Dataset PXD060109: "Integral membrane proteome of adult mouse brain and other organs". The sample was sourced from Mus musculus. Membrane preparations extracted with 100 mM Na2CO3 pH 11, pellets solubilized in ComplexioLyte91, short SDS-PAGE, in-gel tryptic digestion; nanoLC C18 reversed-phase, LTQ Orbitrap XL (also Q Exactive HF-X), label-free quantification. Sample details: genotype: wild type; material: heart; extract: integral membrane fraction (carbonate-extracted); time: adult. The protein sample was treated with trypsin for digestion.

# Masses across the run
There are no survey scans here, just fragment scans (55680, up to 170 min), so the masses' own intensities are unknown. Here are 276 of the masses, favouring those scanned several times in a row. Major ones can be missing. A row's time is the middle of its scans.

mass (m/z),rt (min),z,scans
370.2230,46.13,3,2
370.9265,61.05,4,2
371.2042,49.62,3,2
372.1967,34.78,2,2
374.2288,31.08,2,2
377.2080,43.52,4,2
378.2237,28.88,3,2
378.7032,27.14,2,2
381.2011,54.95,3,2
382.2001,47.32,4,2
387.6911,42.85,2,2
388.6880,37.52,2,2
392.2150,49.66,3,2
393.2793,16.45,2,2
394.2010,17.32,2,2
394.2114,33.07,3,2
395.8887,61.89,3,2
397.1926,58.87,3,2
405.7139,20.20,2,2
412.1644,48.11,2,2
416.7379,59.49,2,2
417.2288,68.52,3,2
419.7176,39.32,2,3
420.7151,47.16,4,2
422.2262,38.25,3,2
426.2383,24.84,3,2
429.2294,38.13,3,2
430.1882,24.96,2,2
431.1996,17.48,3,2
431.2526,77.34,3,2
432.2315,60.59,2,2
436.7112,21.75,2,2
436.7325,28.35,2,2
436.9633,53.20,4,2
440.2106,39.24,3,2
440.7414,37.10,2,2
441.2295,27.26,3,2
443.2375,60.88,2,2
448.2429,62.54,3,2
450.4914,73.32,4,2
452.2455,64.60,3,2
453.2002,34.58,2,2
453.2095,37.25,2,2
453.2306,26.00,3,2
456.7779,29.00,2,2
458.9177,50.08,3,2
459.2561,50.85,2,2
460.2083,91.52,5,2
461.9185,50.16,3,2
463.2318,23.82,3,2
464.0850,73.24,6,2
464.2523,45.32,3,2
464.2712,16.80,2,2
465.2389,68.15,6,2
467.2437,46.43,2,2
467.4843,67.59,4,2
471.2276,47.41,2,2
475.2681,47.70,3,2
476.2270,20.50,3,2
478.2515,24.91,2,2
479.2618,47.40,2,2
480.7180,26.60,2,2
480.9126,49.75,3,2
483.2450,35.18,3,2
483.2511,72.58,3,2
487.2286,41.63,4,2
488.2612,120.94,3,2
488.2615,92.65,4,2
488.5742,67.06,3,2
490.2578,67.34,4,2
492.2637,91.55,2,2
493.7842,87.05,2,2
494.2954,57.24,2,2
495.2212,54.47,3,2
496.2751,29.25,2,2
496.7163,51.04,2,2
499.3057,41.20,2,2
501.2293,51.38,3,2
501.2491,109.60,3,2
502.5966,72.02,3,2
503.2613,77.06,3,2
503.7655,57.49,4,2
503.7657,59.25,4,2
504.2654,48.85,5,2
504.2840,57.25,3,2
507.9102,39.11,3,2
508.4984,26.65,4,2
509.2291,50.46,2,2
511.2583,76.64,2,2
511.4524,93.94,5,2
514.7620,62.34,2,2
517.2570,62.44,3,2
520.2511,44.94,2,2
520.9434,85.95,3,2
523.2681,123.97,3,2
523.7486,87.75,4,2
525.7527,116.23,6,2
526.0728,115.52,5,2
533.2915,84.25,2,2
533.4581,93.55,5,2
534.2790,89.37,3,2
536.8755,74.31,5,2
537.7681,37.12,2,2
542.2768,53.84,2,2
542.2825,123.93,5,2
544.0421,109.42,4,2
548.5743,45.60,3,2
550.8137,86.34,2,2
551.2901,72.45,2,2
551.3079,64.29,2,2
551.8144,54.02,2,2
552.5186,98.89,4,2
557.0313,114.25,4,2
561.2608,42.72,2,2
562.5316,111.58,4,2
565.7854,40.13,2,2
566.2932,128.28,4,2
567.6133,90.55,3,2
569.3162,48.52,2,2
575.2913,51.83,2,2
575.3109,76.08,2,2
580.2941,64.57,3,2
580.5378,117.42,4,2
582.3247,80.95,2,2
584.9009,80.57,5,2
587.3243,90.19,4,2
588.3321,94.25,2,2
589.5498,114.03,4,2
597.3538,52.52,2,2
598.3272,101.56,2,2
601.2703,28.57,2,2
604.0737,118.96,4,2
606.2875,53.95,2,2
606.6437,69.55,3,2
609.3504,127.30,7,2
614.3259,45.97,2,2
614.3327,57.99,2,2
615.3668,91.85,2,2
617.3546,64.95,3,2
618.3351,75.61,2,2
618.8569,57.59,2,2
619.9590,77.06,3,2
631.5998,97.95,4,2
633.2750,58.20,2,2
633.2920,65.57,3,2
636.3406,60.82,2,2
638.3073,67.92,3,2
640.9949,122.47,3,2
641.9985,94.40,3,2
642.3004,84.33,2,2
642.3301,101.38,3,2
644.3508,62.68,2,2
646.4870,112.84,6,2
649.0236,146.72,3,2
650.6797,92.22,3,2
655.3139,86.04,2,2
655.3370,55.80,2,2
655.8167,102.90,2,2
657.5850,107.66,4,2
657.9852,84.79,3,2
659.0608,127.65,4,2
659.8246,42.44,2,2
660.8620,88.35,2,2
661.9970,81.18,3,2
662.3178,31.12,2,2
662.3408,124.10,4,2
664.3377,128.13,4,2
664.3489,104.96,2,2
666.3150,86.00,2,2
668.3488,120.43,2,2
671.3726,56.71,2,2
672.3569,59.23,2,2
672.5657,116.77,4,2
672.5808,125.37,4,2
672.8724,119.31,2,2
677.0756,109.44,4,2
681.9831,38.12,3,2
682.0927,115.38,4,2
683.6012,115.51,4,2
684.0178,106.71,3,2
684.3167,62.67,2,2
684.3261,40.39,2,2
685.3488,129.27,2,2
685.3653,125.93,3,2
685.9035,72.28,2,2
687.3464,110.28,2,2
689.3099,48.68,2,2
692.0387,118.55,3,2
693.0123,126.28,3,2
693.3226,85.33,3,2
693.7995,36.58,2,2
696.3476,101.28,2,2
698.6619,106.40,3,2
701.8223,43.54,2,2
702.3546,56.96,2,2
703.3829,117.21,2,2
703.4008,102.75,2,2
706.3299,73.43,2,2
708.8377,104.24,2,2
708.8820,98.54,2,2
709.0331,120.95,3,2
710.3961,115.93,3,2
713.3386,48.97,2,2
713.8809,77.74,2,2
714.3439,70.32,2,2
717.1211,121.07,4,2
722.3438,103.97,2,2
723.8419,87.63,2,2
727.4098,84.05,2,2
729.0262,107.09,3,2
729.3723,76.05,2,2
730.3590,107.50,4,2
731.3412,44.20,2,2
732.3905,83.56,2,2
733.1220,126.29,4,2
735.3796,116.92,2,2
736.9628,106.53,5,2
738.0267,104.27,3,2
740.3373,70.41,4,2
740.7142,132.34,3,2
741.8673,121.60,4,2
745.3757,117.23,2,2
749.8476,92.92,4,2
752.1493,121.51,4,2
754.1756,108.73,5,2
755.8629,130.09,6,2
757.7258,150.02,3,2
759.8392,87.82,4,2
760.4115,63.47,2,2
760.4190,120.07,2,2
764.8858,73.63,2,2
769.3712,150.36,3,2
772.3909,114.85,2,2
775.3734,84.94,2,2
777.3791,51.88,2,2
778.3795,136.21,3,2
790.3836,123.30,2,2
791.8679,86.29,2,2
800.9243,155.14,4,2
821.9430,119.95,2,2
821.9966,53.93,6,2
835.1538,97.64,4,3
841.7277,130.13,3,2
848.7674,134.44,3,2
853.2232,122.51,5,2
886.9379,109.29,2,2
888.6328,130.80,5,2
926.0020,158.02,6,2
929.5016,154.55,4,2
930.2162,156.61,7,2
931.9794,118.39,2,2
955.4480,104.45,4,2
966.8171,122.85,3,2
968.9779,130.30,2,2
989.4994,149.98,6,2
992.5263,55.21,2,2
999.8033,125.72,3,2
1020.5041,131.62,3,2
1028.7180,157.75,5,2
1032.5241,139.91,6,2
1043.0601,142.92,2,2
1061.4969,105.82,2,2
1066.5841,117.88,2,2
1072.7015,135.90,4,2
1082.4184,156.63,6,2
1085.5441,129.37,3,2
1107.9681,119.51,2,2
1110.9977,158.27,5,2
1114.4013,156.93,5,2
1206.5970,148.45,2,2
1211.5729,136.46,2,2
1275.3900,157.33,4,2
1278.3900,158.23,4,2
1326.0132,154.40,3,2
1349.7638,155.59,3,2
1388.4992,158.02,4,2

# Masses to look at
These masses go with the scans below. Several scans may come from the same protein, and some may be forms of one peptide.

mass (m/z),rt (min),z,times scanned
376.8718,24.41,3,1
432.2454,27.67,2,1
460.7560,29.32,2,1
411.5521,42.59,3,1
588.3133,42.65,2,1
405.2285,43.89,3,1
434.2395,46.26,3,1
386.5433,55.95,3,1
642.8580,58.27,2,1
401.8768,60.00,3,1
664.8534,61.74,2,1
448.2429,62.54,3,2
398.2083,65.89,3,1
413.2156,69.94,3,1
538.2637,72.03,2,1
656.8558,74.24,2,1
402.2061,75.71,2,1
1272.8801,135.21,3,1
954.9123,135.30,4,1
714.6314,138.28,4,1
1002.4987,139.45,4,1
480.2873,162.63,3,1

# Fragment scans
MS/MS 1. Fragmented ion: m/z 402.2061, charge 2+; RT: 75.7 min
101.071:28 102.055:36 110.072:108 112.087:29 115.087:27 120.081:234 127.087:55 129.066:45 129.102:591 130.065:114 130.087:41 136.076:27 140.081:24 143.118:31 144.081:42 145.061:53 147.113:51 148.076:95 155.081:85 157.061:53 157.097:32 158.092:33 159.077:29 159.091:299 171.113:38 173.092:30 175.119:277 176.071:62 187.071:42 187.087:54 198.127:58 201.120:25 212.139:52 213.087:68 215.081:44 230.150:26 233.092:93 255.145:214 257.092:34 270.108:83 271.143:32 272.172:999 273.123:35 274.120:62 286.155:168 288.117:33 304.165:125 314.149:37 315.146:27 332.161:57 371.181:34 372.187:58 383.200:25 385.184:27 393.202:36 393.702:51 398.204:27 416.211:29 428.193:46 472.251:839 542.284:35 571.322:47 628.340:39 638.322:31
Peak labels:
102.055: E immonium
112.087: R-NH3 immonium
120.081: F immonium
129.102: int GV-CO
143.118: int VA-CO
148.076: a1+
157.097: int GV
158.092: y1-NH3+
171.113: int VA
175.119: y1+
176.071: b1+
215.081: b2-H2O+
233.092: b2+
255.145: y2-NH3+
272.172: y2+
304.165: a3+
314.149: b3-H2O+
332.161: b3+
383.200: y3-H2O+
385.184: b4-H2O+
393.202: precursor-H2O++
472.251: y4+
571.322: y5+
628.340: y6+
Proposed peptides:
1) (+27.99)-FGVAEPR, probability 90%
From: Cytochrome c oxidase subunit 6C (Cox6c, Q9CPQ1)

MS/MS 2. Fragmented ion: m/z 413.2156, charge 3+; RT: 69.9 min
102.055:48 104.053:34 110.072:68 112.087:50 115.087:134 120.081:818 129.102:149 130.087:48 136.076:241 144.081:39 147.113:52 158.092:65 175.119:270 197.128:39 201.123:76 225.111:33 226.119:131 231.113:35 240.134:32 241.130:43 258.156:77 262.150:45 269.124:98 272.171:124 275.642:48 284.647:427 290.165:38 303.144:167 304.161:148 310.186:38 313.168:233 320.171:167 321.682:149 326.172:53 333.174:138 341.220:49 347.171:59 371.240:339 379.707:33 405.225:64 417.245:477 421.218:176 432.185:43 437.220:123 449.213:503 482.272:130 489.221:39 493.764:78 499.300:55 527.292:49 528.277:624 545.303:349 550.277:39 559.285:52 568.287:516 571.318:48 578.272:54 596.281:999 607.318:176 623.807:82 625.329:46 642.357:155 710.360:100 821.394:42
Peak labels:
102.055: E immonium
112.087: R-NH3 immonium
120.081: F immonium
136.076: Y immonium
158.092: y1-NH3+
175.119: y1+
225.111: b3++
226.119: int PQ
303.144: b2-NH3+
304.161: y2+
313.168: y5-NH3++
320.171: b2+
321.682: y5++
347.171: b5++
417.245: y3+
421.218: a3+
432.185: b3-NH3+
449.213: b3+
527.292: y4-H2O+
528.277: y4-NH3+
545.303: y4+
568.287: a4+
578.272: b4-H2O+
596.281: b4+
625.329: y5-NH3+
642.357: y5+
821.394: b6+
Proposed peptides:
1) YREFPQLT(+27.99)R, probability 90%
From: NADH dehydrogenase [ubiquinone] 1 beta subcomplex subunit 2, mitochondrial (Ndufb2, Q9CPU2)

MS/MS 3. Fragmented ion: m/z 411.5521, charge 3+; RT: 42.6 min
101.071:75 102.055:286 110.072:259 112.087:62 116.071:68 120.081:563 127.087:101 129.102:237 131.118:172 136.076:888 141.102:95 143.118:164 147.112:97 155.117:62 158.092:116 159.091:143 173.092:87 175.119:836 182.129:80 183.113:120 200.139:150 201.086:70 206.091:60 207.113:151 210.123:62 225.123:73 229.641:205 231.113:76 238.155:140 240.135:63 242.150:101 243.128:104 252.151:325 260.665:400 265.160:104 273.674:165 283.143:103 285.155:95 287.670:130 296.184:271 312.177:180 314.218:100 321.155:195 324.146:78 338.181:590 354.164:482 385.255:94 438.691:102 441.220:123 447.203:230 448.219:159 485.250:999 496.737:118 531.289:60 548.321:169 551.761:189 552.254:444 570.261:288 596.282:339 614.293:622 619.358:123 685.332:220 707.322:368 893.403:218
Peak labels:
102.055: E immonium
112.087: R-NH3 immonium
120.081: F immonium
136.076: Y immonium
158.092: y1-NH3+
173.092: int AE-CO
175.119: y1+
201.086: int AE
243.128: y3++
314.218: b2+
321.155: y2-NH3+
338.181: y2+
385.255: b3+
485.250: y3+
531.289: b4-NH3+
548.321: b4+
596.282: y4-H2O+
614.293: y4+
619.358: b5+
685.332: y5+
Proposed peptides:
1) KK(+57.02)AYAEFYR, probability 70%
From: Cytochrome c oxidase subunit 6C (Cox6c, Q9CPQ1), if the peptide is right

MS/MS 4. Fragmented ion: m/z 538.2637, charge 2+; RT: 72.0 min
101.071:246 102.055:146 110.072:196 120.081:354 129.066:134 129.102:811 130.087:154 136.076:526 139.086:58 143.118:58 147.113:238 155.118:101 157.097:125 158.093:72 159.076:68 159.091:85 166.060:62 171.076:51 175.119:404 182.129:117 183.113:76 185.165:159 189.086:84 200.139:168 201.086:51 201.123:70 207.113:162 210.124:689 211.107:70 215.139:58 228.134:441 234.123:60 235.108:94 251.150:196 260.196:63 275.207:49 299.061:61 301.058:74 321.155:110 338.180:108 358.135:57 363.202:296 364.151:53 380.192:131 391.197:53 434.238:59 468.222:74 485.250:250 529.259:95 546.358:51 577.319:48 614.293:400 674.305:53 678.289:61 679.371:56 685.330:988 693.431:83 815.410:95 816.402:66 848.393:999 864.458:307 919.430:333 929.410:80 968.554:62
Peak labels:
102.055: E immonium
120.081: F immonium
129.102: a1+
136.076: Y immonium
157.097: b1+
158.093: y1-NH3+
175.119: y1+
200.139: a2+
201.086: int AE
207.113: int AY-CO
210.124: b2-H2O+
211.107: b2-NH3+
228.134: b2+
235.108: int AY
321.155: y2-NH3+
338.180: y2+
363.202: a3+
364.151: int YAE
391.197: b3+
468.222: y3-NH3+
485.250: y3+
529.259: precursor-H2O++
614.293: y4+
685.330: y5+
848.393: y6+
919.430: y7+
Proposed peptides:
1) (+27.99)-KAYAEFYR, probability 90%
From: Cytochrome c oxidase subunit 6C (Cox6c, Q9CPQ1)

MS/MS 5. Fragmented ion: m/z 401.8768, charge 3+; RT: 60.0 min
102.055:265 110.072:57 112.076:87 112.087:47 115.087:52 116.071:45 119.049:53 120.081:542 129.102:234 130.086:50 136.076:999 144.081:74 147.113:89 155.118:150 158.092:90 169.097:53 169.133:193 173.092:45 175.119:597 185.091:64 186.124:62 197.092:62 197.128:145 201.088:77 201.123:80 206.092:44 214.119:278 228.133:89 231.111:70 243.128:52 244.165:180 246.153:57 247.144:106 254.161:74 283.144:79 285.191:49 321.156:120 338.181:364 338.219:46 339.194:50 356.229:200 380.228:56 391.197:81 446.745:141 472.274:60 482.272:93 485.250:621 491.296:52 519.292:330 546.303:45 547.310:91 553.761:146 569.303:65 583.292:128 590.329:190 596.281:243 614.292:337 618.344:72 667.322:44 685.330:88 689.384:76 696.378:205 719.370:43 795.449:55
Against scan 4, this peptide measures about 128.10 Da heavier. Shared peaks include scan 4's y1+, y2+, y3+, y4+ and y5+. Moved by the same mass: that scan's b1+ to 285.191 (b2+ here), b2+ to 356.229 (b3+ here), b3+ to 519.292 (b4+ here).
Peak labels:
102.055: E immonium
112.087: R-NH3 immonium
120.081: F immonium
136.076: Y immonium
158.092: y1-NH3+
173.092: int AE-CO
175.119: y1+
201.088: int AE
228.133: int K(+27.99)A
243.128: y3++
285.191: b2+
321.156: y2-NH3+
338.181: y2+
338.219: b3-H2O+
356.229: b3+
391.197: int K(+27.99)AY
485.250: y3+
491.296: a4+
519.292: b4+
590.329: b5+
596.281: y4-H2O+
614.292: y4+
667.322: y5-H2O+
685.330: y5+
719.370: b6+
Proposed peptides:
1) KK(+27.99)AYAEFYR, probability 70%
2) K(+27.99)KAYAEFYR, probability 15%
The site of the modification is ambiguous.
From: Cytochrome c oxidase subunit 6C (Cox6c, Q9CPQ1)

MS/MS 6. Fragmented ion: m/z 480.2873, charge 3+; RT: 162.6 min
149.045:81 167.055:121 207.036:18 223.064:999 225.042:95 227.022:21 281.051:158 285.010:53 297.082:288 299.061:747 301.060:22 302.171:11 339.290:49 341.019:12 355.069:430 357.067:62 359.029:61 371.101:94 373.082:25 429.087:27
Peak labels: no assignments
Proposed peptides: no confident match

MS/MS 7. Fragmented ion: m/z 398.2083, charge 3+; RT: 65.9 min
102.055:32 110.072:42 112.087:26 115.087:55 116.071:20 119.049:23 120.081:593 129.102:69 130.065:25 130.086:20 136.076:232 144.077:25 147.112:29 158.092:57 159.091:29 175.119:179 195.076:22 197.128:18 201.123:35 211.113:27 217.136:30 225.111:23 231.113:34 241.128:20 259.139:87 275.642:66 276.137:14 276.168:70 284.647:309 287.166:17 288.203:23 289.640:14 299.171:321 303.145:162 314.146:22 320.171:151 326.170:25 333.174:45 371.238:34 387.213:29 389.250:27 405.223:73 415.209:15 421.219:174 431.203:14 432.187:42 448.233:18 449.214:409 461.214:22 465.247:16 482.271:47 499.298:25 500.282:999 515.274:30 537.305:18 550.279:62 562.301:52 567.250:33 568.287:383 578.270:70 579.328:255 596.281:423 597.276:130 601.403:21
Against scan 2, the neutral mass is about 45.02 Da lighter. Shared peaks include scan 2's b2+, b3+, b3++, b4+ and y1+. Moved by the same mass, divided by the ion's charge: scan 2's y4+ to 500.282, y5++ to 299.171.
Peak labels:
102.055: E immonium
112.087: R-NH3 immonium
120.081: F immonium
136.076: Y immonium
158.092: y1-NH3+
175.119: y1+
225.111: b3++
259.139: y2-NH3+
276.168: y2+
289.640: b4-H2O++
299.171: y5++
303.145: b2-NH3+
320.171: b2+
326.170: int Q(-17.03)LT
371.238: y3-H2O+
389.250: y3+
421.219: a3+
431.203: b3-H2O+
432.187: b3-NH3+
449.214: b3+
482.271: y4-H2O+
500.282: y4+
515.274: y8++
568.287: a4+
578.270: b4-H2O+
579.328: y5-H2O+
596.281: b4+
Proposed peptides:
1) YREFPQ(-17.03)LTR, probability 75%
From: NADH dehydrogenase [ubiquinone] 1 beta subcomplex subunit 2, mitochondrial (Ndufb2, Q9CPU2), if the peptide is right

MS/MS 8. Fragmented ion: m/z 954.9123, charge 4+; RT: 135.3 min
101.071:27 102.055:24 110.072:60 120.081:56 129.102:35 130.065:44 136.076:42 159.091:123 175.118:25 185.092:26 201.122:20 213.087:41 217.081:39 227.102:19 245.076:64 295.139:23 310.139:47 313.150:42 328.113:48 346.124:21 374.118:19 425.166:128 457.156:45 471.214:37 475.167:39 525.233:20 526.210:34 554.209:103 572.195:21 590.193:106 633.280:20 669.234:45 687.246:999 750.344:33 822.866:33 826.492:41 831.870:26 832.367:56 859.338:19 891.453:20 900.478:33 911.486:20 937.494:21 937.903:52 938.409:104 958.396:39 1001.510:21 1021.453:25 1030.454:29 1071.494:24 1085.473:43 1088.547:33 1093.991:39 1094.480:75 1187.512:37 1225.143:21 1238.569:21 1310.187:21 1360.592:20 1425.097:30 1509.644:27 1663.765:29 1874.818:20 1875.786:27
Peak labels:
101.071: Q immonium
102.055: E immonium
110.072: H immonium
120.081: F immonium
136.076: Y immonium
159.091: W immonium
185.092: int PS
213.087: int PD
217.081: int TD
227.102: b3-H2O++
245.076: y2-H2O+
295.139: int PSQ-H2O
310.139: int PDP
313.150: int PSQ
328.113: int PDD
346.124: int TDE
374.118: int DEE
425.166: int PPDD
457.156: int PDDE
471.214: b3+
475.167: int TDEE
525.233: int PDPSQ
554.209: int PPDDE
590.193: y5+
633.280: b11++
669.234: y6-H2O+
687.246: y6+
750.344: b13++
822.866: b14-H2O++
831.870: b14++
859.338: b7+
937.903: b16++
938.409: b16++ isotope
958.396: b8+
1071.494: b9+
1085.473: b19-NH3++
1093.991: b19++
1874.818: b16+
Proposed peptides:
1) FWHDSDAVLGHFSYPDPSQWTDEELGIPPDDED, probability 90%
From: NADH dehydrogenase [ubiquinone] 1 beta subcomplex subunit 2, mitochondrial (Ndufb2, Q9CPU2)

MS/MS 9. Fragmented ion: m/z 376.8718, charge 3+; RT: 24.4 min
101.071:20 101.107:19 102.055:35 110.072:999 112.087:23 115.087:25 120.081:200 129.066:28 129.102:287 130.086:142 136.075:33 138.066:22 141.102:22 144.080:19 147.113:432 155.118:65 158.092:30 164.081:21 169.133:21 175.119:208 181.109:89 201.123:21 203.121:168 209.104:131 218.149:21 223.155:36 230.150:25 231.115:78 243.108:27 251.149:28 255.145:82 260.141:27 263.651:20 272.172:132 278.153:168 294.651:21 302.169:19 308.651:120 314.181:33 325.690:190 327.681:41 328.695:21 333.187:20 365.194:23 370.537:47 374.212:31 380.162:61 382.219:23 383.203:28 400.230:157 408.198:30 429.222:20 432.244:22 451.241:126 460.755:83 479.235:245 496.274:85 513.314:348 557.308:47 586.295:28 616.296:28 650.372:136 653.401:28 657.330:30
Peak labels:
101.071: Q immonium
110.072: H immonium
112.087: R-NH3 immonium
129.066: int AG
158.092: y1-NH3+
175.119: y1+
181.109: a2+
209.104: b2+
223.155: int HI-CO
231.115: b6-H2O++
243.108: int AGGG
251.149: int HI
255.145: y2-NH3+
272.172: y2+
308.651: b7++
325.690: y5++
365.194: b8++
382.219: y3-H2O+
383.203: y3-NH3+
400.230: y3+
429.222: b9++
432.244: y8++
451.241: a6+
460.755: y9++
479.235: b6+
496.274: y10++
513.314: y4+
616.296: b7+
650.372: y5+
Proposed peptides:
1) HAGGGVHIQPR, probability 99%
From: NADH dehydrogenase [ubiquinone] 1 beta subcomplex subunit 2, mitochondrial (Ndufb2, Q9CPU2)

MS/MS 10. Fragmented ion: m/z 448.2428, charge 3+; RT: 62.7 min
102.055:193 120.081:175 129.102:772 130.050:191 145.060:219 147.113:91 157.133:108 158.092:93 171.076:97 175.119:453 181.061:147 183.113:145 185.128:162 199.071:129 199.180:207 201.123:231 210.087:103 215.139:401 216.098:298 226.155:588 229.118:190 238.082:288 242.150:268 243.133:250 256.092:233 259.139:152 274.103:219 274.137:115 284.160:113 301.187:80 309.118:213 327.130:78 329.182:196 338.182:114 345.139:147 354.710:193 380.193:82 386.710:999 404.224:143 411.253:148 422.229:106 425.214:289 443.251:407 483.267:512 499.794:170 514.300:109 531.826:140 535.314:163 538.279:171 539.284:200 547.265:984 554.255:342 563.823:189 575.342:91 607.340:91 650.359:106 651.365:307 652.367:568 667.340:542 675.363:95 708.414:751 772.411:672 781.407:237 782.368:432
Peak labels:
102.055: a1+
130.050: b1+
158.092: y1-NH3+
175.119: y1+
199.071: b2-H2O+
216.098: int SGA
242.150: int GAL
256.092: b3-H2O+
274.103: b3+
274.137: y4++
327.130: b4-H2O+
329.182: int SGAL
338.182: y5++
345.139: b4+
354.710: y6-CH4SO++
386.710: y6++
411.253: y7-CH4SO++
443.251: y7++
483.267: y4-CH4SO+
499.794: y8++
531.826: y10-CH4SO++
535.314: y9++
547.265: y4+
563.823: y10++
575.342: y11-CH4SO++
607.340: y11++
675.363: y5+
708.414: y6-CH4SO+
772.411: y6+
Proposed peptides:
1) (+42.01)-SSGALLPKPQM(+15.99)R, probability 99%
From: Cytochrome c oxidase subunit 6C (Cox6c, Q9CPQ1)

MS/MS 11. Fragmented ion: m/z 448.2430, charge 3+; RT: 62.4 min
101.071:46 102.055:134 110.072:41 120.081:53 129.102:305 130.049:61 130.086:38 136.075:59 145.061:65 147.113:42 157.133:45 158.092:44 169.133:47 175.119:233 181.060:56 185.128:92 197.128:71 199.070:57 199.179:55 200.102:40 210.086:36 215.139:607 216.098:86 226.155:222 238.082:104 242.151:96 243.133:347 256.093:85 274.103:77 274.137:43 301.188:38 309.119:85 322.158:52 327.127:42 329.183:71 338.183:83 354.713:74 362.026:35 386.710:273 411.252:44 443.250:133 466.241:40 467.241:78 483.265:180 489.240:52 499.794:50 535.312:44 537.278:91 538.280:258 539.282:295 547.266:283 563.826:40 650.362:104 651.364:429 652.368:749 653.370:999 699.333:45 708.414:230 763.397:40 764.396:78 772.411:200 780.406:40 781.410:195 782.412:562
Same precursor as scan 10 and at about the same time. Shared peaks include that scan's y4++, y5++, y6+, y6++, y7++, y8++, y9++ and y10++.
Peak labels:
101.071: Q immonium
102.055: a1+
130.049: b1+
158.092: y1-NH3+
175.119: y1+
199.070: b2-H2O+
216.098: int SGA
242.151: int GAL
256.093: b3-H2O+
274.103: b3+
274.137: y4++
322.158: y2+
327.127: b4-H2O+
329.183: int SGAL
338.183: y5++
354.713: y6-CH4SO++
386.710: y6++
411.252: y7-CH4SO++
443.250: y7++
483.265: y4-CH4SO+
499.794: y8++
535.312: y9++
547.266: y4+
563.826: y10++
708.414: y6-CH4SO+
772.411: y6+
Proposed peptides:
1) (+42.01)-SSGALLPKPQM(+15.99)R, probability 99%
From: Cytochrome c oxidase subunit 6C (Cox6c, Q9CPQ1)

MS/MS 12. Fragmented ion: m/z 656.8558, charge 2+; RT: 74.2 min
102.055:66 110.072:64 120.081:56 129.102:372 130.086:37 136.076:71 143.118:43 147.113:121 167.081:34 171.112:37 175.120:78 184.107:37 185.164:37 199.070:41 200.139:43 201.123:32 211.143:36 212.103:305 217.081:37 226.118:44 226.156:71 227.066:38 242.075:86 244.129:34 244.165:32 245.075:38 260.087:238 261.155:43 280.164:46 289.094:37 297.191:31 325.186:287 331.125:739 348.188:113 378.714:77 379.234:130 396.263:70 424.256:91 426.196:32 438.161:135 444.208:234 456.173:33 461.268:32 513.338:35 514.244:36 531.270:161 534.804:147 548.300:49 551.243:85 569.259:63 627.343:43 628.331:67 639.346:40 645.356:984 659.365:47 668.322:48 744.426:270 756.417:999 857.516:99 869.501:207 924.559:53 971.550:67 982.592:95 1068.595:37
Peak labels:
175.120: y1+
242.075: b3-H2O+
260.087: b3+
331.125: b4+
378.714: y6++
426.196: b5-H2O+
444.208: b5+
514.244: y4-NH3+
531.270: y4+
659.365: y5+
756.417: y6+
869.501: y7+
982.592: y8+
Proposed peptides:
1) (+27.99)-SSGALLPKPQMR, probability 65%
2) SS(+27.99)GALLPKPQMR, probability 10%
3) S(+27.99)SGALLPKPQMR, probability 10%
The site of the modification is ambiguous.
From: Cytochrome c oxidase subunit 6C (Cox6c, Q9CPQ1)

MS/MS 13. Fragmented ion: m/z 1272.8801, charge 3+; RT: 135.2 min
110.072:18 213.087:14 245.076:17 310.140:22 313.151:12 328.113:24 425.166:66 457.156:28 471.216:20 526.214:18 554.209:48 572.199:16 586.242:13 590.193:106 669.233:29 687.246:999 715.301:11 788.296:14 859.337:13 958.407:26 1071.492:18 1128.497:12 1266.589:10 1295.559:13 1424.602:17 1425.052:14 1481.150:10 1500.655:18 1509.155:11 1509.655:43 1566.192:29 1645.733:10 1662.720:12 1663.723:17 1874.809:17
Same neutral mass as scan 8, in a different charge state and at about the same time. The peaks in common include that scan's b3+, b7+, b8+, b9+, b16+, y5+ and y6+.
Peak labels:
110.072: H immonium
213.087: int PD
245.076: y2-H2O+
310.140: int PDP
313.151: int PSQ
328.113: int PDD
425.166: int PPDD
457.156: int PDDE
471.216: b3+
554.209: int PPDDE
586.242: b4+
590.193: y5+
669.233: y6-H2O+
687.246: y6+
715.301: int PSQWTD
788.296: b6+
859.337: b7+
958.407: b8+
1071.492: b9+
1128.497: b10+
1500.655: b26-NH3++
1509.155: b26++
1662.720: b14+
1663.723: b14+ isotope
1874.809: b16+
Proposed peptides:
1) FWHDSDAVLGHFSYPDPSQWTDEELGIPPDDED, probability 90%
From: NADH dehydrogenase [ubiquinone] 1 beta subcomplex subunit 2, mitochondrial (Ndufb2, Q9CPU2)

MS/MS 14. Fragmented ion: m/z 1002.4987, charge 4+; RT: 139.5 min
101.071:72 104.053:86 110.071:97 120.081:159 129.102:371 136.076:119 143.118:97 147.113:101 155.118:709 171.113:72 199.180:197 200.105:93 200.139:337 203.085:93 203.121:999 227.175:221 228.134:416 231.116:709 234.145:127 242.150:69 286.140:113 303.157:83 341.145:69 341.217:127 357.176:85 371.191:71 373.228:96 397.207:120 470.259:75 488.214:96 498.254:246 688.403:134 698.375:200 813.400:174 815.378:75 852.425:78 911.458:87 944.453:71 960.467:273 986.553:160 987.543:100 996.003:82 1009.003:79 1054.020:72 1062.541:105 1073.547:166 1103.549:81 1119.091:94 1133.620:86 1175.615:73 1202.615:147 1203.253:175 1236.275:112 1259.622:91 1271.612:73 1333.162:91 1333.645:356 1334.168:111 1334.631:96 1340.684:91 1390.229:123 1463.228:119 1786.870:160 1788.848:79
Peak labels:
101.071: Q immonium
104.053: M immonium
110.071: H immonium
120.081: F immonium
129.102: y1-H2O+
136.076: Y immonium
143.118: int AV-CO
147.113: y1+
171.113: int AV
203.085: int MA
203.121: a2+
231.116: b2+
234.145: y2+
242.150: int QI
286.140: int AVD
341.145: int PDQ
357.176: int DQI
371.191: int DALA
397.207: y3+
488.214: int DQIM
498.254: y4+
698.375: y6+
813.400: y7+
944.453: y16++
960.467: y8+
1073.547: y9+
1202.615: y10+
1259.622: y35+++
1333.645: y11+
1463.228: y26++
1786.870: y15+
Proposed peptides:
1) VMAVDALASSHPLSSPADEIKTPDQIMELFDSITYSK, probability 90%
From: Aminopeptidase N (Anpep, P97449)

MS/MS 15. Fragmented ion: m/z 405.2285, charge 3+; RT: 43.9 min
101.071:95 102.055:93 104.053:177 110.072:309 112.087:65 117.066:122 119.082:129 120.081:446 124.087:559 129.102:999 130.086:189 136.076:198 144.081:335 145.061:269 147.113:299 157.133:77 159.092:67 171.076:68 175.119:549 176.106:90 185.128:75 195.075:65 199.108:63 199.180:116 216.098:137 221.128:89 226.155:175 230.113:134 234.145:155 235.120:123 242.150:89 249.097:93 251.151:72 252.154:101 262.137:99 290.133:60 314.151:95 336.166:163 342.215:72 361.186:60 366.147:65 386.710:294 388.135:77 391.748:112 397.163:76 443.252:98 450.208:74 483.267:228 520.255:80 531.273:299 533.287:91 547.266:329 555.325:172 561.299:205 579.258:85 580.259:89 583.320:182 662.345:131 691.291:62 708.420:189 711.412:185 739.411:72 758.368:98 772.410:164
Compared with scan 10, this peptide measures about 129.04 Da lighter. Shared peaks include that scan's y1+, y4+, y6+, y6++ and y7++. Moved by the same mass: that scan's b3+ to 145.061 (b2+ here), b4+ to 216.098 (b3+ here).
Peak labels:
101.071: Q immonium
104.053: M immonium
112.087: R-NH3 immonium
117.066: a2+
145.061: b2+
175.119: y1+
216.098: b3+
242.150: int GAL
386.710: y6++
443.252: y7++
450.208: y3+
483.267: y4-CH4SO+
547.266: y4+
708.420: y6-CH4SO+
772.410: y6+
Proposed peptides:
1) SGALLPKPQM(+15.99)R, probability 95%
From: Cytochrome c oxidase subunit 6C (Cox6c, Q9CPQ1)

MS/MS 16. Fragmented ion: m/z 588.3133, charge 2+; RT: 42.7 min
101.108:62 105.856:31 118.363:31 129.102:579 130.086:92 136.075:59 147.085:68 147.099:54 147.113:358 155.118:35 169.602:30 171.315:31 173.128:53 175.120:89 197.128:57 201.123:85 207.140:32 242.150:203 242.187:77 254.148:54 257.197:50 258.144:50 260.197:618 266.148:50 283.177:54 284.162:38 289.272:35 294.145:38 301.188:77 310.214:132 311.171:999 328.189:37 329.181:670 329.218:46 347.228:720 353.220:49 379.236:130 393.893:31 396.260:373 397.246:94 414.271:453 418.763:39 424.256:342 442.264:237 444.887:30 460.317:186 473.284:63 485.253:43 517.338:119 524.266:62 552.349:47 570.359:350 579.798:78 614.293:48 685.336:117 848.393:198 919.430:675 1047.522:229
Compared with scan 4, the neutral mass is about 100.10 Da heavier. The peaks in common include that scan's y1+, y3+, y4+, y5+, y6+ and y7+. Shifted by that mass: that scan's b1+ to 257.197 (b2+ here).
Peak labels:
101.108: a1+
136.075: Y immonium
175.120: y1+
257.197: b2+
473.284: b4-H2O+
485.253: y3+
524.266: y8++
579.798: precursor-NH3++
614.293: y4+
685.336: y5+
848.393: y6+
919.430: y7+
1047.522: y8+
Proposed peptides:
1) KKAYAEFYR, probability 99%
From: Cytochrome c oxidase subunit 6C (Cox6c, Q9CPQ1)

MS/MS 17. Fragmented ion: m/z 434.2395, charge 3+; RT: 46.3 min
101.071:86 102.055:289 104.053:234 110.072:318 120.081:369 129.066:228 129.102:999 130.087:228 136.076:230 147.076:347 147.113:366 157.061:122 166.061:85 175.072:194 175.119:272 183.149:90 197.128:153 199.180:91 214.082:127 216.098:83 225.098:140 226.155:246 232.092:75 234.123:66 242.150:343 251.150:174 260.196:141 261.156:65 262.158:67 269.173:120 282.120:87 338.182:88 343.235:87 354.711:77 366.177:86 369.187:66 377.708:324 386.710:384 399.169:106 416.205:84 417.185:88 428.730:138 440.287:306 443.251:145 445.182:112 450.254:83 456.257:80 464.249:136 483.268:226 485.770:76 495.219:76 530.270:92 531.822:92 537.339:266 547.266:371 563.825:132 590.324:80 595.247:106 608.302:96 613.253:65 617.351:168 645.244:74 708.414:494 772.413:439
Relative to scan 10, the neutral mass is about 42.01 Da lighter. The peaks in common include that scan's y1+, y4+, y5++, y6+, y6++, y7++ and y10++. Shifted by that mass: scan 10's b3+ to 232.092.
Peak labels:
101.071: Q immonium
104.053: M immonium
147.076: a2+
157.061: b2-H2O+
175.072: b2+
175.119: y1+
214.082: b3-H2O+
216.098: int SGA
232.092: b3+
242.150: int GAL
338.182: y5++
354.711: y6-CH4SO++
386.710: y6++
443.251: y7++
483.268: y4-CH4SO+
531.822: y10-CH4SO++
547.266: y4+
563.825: y10++
708.414: y6-CH4SO+
772.413: y6+
Proposed peptides:
1) SSGALLPKPQM(+15.99)R, probability 99%
From: Cytochrome c oxidase subunit 6C (Cox6c, Q9CPQ1)

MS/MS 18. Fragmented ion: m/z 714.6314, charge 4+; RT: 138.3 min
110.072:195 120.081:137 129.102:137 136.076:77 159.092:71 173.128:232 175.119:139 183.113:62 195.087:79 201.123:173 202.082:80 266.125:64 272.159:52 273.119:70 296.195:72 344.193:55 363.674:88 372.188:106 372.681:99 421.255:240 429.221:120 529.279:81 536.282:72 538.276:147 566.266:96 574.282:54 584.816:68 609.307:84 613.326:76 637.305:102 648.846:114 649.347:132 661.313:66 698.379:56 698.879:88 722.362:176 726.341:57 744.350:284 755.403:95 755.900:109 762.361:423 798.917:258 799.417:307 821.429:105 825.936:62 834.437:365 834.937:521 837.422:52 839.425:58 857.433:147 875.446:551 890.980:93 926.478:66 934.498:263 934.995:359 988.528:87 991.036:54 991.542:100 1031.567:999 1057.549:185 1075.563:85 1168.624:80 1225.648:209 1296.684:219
Peak labels:
110.072: H immonium
120.081: b2-H2O++
159.092: W immonium
173.128: int IS-CO
175.119: y1+
183.113: int IS-H2O
195.087: int GH
201.123: int IS
202.082: int SN
266.125: int AGH
272.159: int SIA
273.119: int ASN
344.193: a3+
372.188: b3+
372.681: b7-H2O++
421.255: y3+
429.221: b8-H2O++
529.279: b10-H2O++
536.282: y4+
574.282: b5+
584.816: y9++
613.326: y10++
648.846: y11++
649.347: y11++ isotope
661.313: b6+
698.379: y12++
698.879: y12++ isotope
722.362: y5+
744.350: b7-H2O+
755.403: y13++
755.900: y13++ isotope
762.361: b7+
798.917: y14++
799.417: y14++ isotope
821.429: y6+
834.437: y15++
834.937: y15++ isotope
857.433: b8-H2O+
875.446: b8+
890.980: y16++
988.528: b9+
991.036: y18++
991.542: y18++ isotope
1031.567: y8+
1057.549: b10-H2O+
1075.563: b10+
1168.624: y9+
1225.648: y10+
1296.684: y11+
Proposed peptides:
1) KQDTTSTIISIASNVAGHPLVWDFVR, probability 99%
From: Aminopeptidase N (Anpep, P97449)

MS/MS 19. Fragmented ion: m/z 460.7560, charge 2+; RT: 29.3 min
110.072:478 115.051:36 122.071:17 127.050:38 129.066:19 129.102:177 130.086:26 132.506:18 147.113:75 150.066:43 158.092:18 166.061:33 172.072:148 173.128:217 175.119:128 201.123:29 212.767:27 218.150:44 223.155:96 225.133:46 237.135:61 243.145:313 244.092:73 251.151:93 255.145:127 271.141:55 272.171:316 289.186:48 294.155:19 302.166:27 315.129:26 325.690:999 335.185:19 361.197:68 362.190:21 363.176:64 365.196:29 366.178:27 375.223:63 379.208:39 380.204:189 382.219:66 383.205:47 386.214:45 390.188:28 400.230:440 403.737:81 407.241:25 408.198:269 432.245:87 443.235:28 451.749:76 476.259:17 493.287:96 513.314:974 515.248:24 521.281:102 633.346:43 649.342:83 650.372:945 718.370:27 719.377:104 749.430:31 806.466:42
Against scan 9, this peptide measures about 208.10 Da lighter. Shared peaks include that scan's y1+, y2+, y3+, y4+, y5+, y5++ and y8++. Shifted by that mass: that scan's b6+ to 271.141 (b4+ here), b7+ to 408.198 (b5+ here).
Peak labels:
110.072: H immonium
115.051: b2+
158.092: y1-NH3+
172.072: b3+
175.119: y1+
223.155: int HI-CO
237.135: int VH
243.145: a4+
251.151: int HI
255.145: y2-NH3+
271.141: b4+
272.171: y2+
294.155: int GVH
325.690: y5++
375.223: y6++
379.208: int HIQ
380.204: a5+
382.219: y3-H2O+
383.205: y3-NH3+
390.188: b5-H2O+
400.230: y3+
403.737: y7++
407.241: int GVHI
408.198: b5+
432.245: y8++
451.749: precursor-H2O++
476.259: int HIQP
493.287: a6+
513.314: y4+
521.281: b6+
633.346: y5-NH3+
649.342: b7+
650.372: y5+
806.466: y7+
Proposed peptides:
1) GGGVHIQPR, probability 99%
From: NADH dehydrogenase [ubiquinone] 1 beta subcomplex subunit 2, mitochondrial (Ndufb2, Q9CPU2)

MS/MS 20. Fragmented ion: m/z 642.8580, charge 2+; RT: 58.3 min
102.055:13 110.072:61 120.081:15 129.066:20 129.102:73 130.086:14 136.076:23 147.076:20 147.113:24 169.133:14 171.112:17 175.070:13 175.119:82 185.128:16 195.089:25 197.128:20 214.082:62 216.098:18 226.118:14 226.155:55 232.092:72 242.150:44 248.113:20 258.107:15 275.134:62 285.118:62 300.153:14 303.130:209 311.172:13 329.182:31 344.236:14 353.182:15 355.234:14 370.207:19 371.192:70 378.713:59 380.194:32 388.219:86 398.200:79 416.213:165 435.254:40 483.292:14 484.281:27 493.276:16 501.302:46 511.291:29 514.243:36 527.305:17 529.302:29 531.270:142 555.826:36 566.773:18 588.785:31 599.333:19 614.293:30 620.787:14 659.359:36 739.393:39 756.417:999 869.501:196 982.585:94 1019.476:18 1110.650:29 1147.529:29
Relative to scan 17, this peptide measures about 16.00 Da lighter. Shared peaks include that scan's b2+, b3+ and y1+. Moved by the same mass, divided by the ion's charge: scan 17's y4+ to 531.270, y6+ to 756.417, y6++ to 378.713, y7++ to 435.254, y10++ to 555.826.
Peak labels:
129.066: int GA
147.076: a2+
175.070: b2+
175.119: y1+
185.128: int AL
214.082: b3-H2O+
216.098: int SGA
226.118: int PQ
226.155: int PK
232.092: b3+
242.150: int GAL
275.134: a4+
285.118: b4-H2O+
303.130: b4+
329.182: int SGAL
355.234: int GALL
378.713: y6++
388.219: a5+
398.200: b5-H2O+
416.213: b5+
435.254: y7++
501.302: a6+
511.291: b6-H2O+
514.243: y4-NH3+
529.302: b6+
531.270: y4+
555.826: y10++
659.359: y5+
739.393: y6-NH3+
756.417: y6+
869.501: y7+
982.585: y8+
1110.650: y10+
Proposed peptides:
1) SSGALLPKPQMR, probability 99%
From: Cytochrome c oxidase subunit 6C (Cox6c, Q9CPQ1)

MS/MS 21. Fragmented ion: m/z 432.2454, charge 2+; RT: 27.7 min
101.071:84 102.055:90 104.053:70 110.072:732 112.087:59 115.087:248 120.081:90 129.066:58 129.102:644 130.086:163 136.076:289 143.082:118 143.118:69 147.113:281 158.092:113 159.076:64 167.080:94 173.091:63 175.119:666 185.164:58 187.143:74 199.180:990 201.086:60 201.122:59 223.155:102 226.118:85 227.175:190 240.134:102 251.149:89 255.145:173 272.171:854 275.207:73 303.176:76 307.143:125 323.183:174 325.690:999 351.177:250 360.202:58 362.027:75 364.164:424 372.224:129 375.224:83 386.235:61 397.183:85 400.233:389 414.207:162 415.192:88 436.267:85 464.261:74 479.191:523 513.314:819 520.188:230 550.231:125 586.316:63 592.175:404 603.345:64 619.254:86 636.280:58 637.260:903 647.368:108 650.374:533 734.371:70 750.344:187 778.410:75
Against scan 19, this peptide measures about 57.02 Da lighter. Shared peaks include that scan's y1+, y2+, y3+, y4+, y5+, y5++ and y6++. Moved by the same mass: that scan's b5+ to 351.177 (b4+ here), b6+ to 464.261 (b5+ here).
Peak labels:
101.071: Q immonium
110.072: H immonium
112.087: R-NH3 immonium
158.092: y1-NH3+
175.119: y1+
255.145: y2-NH3+
272.171: y2+
323.183: a4+
325.690: y5++
351.177: b4+
375.224: y6++
400.233: y3+
436.267: a5+
464.261: b5+
513.314: y4+
650.374: y5+
Proposed peptides:
1) GGVHIQPR, probability 99%
From: NADH dehydrogenase [ubiquinone] 1 beta subcomplex subunit 2, mitochondrial (Ndufb2, Q9CPU2)

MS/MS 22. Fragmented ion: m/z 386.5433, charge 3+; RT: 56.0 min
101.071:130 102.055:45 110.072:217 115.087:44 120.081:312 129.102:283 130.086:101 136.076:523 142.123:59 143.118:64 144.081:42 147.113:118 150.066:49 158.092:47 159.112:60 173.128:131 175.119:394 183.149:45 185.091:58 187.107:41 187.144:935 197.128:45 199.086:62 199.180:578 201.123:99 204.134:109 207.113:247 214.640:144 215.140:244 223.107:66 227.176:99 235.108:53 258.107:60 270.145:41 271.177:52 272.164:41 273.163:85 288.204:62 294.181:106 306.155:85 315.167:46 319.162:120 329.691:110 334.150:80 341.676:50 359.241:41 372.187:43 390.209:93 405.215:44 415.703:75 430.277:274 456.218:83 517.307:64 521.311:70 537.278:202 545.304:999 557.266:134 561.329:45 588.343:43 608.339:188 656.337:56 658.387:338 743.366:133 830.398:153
Peak labels:
101.071: Q immonium
102.055: E immonium
158.092: y1-NH3+
175.119: y1+
215.140: a2+
271.177: y2-NH3+
288.204: y2+
329.691: y6++
359.241: y3+
557.266: b5+
658.387: y6+
Proposed peptides:
1) LEQEGLEALR, probability 98%
From: Secernin-2 (Scrn2, Q8VCA8)

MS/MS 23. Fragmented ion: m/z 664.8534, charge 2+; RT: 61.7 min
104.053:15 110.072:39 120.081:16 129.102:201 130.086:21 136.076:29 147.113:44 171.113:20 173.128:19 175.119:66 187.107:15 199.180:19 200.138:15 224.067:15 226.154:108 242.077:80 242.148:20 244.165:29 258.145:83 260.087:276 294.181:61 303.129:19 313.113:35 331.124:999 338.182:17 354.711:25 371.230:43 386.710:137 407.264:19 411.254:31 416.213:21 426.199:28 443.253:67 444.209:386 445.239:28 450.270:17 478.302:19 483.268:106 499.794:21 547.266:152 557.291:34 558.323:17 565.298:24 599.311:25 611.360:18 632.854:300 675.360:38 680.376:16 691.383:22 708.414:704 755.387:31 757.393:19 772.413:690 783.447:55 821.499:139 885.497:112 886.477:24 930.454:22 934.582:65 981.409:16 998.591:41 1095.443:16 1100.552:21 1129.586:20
Compared with scan 17, the neutral mass is about 28.00 Da heavier. Shared peaks include scan 17's y1+, y4+, y6+, y6++ and y7++. Shifted by that mass: scan 17's b3+ to 260.087.
Peak labels:
104.053: M immonium
175.119: y1+
226.154: int PK
242.077: b3-H2O+
242.148: int GAL
260.087: b3+
303.129: a4+
313.113: b4-H2O+
331.124: b4+
354.711: y6-CH4SO++
386.710: y6++
411.254: y7-CH4SO++
416.213: a5+
426.199: b5-H2O+
443.253: y7++
444.209: b5+
483.268: y4-CH4SO+
499.794: y8++
547.266: y4+
557.291: b6+
611.360: y5-CH4SO+
632.854: precursor-CH4SO++
675.360: y5+
708.414: y6-CH4SO+
755.387: y6-NH3+
772.413: y6+
821.499: y7-CH4SO+
885.497: y7+
934.582: y8-CH4SO+
Proposed peptides:
1) (+27.99)-SSGALLPKPQM(+15.99)R, probability 75%
2) (+27.99)-SSGALLPKP(+15.99)QMR, probability 5%
The site of the modification is ambiguous.
From: Cytochrome c oxidase subunit 6C (Cox6c, Q9CPQ1), if the peptide is right

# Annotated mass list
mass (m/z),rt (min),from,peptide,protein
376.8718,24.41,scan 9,HAGGGVHIQPR,Ndufb2
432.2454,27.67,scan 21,GGVHIQPR,Ndufb2
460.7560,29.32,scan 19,GGGVHIQPR,Ndufb2
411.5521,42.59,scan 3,KK(+57.02)AYAEFYR (uncertain),"Cox6c, if the peptide is right"
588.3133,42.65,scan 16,KKAYAEFYR,Cox6c
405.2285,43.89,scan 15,SGALLPKPQM(+15.99)R,Cox6c
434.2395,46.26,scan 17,SSGALLPKPQM(+15.99)R,Cox6c
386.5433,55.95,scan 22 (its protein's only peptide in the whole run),LEQEGLEALR,Scrn2 (rests on one peptide)
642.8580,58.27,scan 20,SSGALLPKPQMR,Cox6c
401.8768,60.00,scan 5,KK(+27.99)AYAEFYR (site uncertain),Cox6c
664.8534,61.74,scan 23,(+27.99)-SSGALLPKPQM(+15.99)R (uncertain),"Cox6c, if the peptide is right"
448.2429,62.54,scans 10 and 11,(+42.01)-SSGALLPKPQM(+15.99)R,Cox6c
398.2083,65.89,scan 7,YREFPQ(-17.03)LTR (uncertain),"Ndufb2, if the peptide is right"
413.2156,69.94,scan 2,YREFPQLT(+27.99)R,Ndufb2
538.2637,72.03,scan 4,(+27.99)-KAYAEFYR,Cox6c
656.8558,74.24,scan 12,(+27.99)-SSGALLPKPQMR (site uncertain),Cox6c
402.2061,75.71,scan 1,(+27.99)-FGVAEPR,Cox6c
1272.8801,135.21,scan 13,FWHDSDAVLGHFSYPDPSQWTDEELGIPPDDED,Ndufb2
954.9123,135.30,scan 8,FWHDSDAVLGHFSYPDPSQWTDEELGIPPDDED,Ndufb2
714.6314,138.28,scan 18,KQDTTSTIISIASNVAGHPLVWDFVR,Anpep
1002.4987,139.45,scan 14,VMAVDALASSHPLSSPADEIKTPDQIMELFDSITYSK,Anpep
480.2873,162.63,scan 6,unassigned,-

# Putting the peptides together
- Scans 1, 4, 5, 10, 11, 12, 15, 16, 17 and 20: 5 peptides of Cytochrome c oxidase subunit 6C (Cox6c, Q9CPQ1). These scans cover residues 2-13 and 40-55 of its 76 residues. Scans 3 and 23 may belong here too.
- Scans 2, 8, 9, 13, 19 and 21: 5 peptides of NADH dehydrogenase [ubiquinone] 1 beta subcomplex subunit 2, mitochondrial (Ndufb2, Q9CPU2). These scans cover residues 33-52 and 73-105 of its 105 residues. Scan 7 may belong here too.
- Scans 14 and 18: 2 peptides of Aminopeptidase N (Anpep, P97449). These scans cover residues 442-478 and 855-880 of its 966 residues.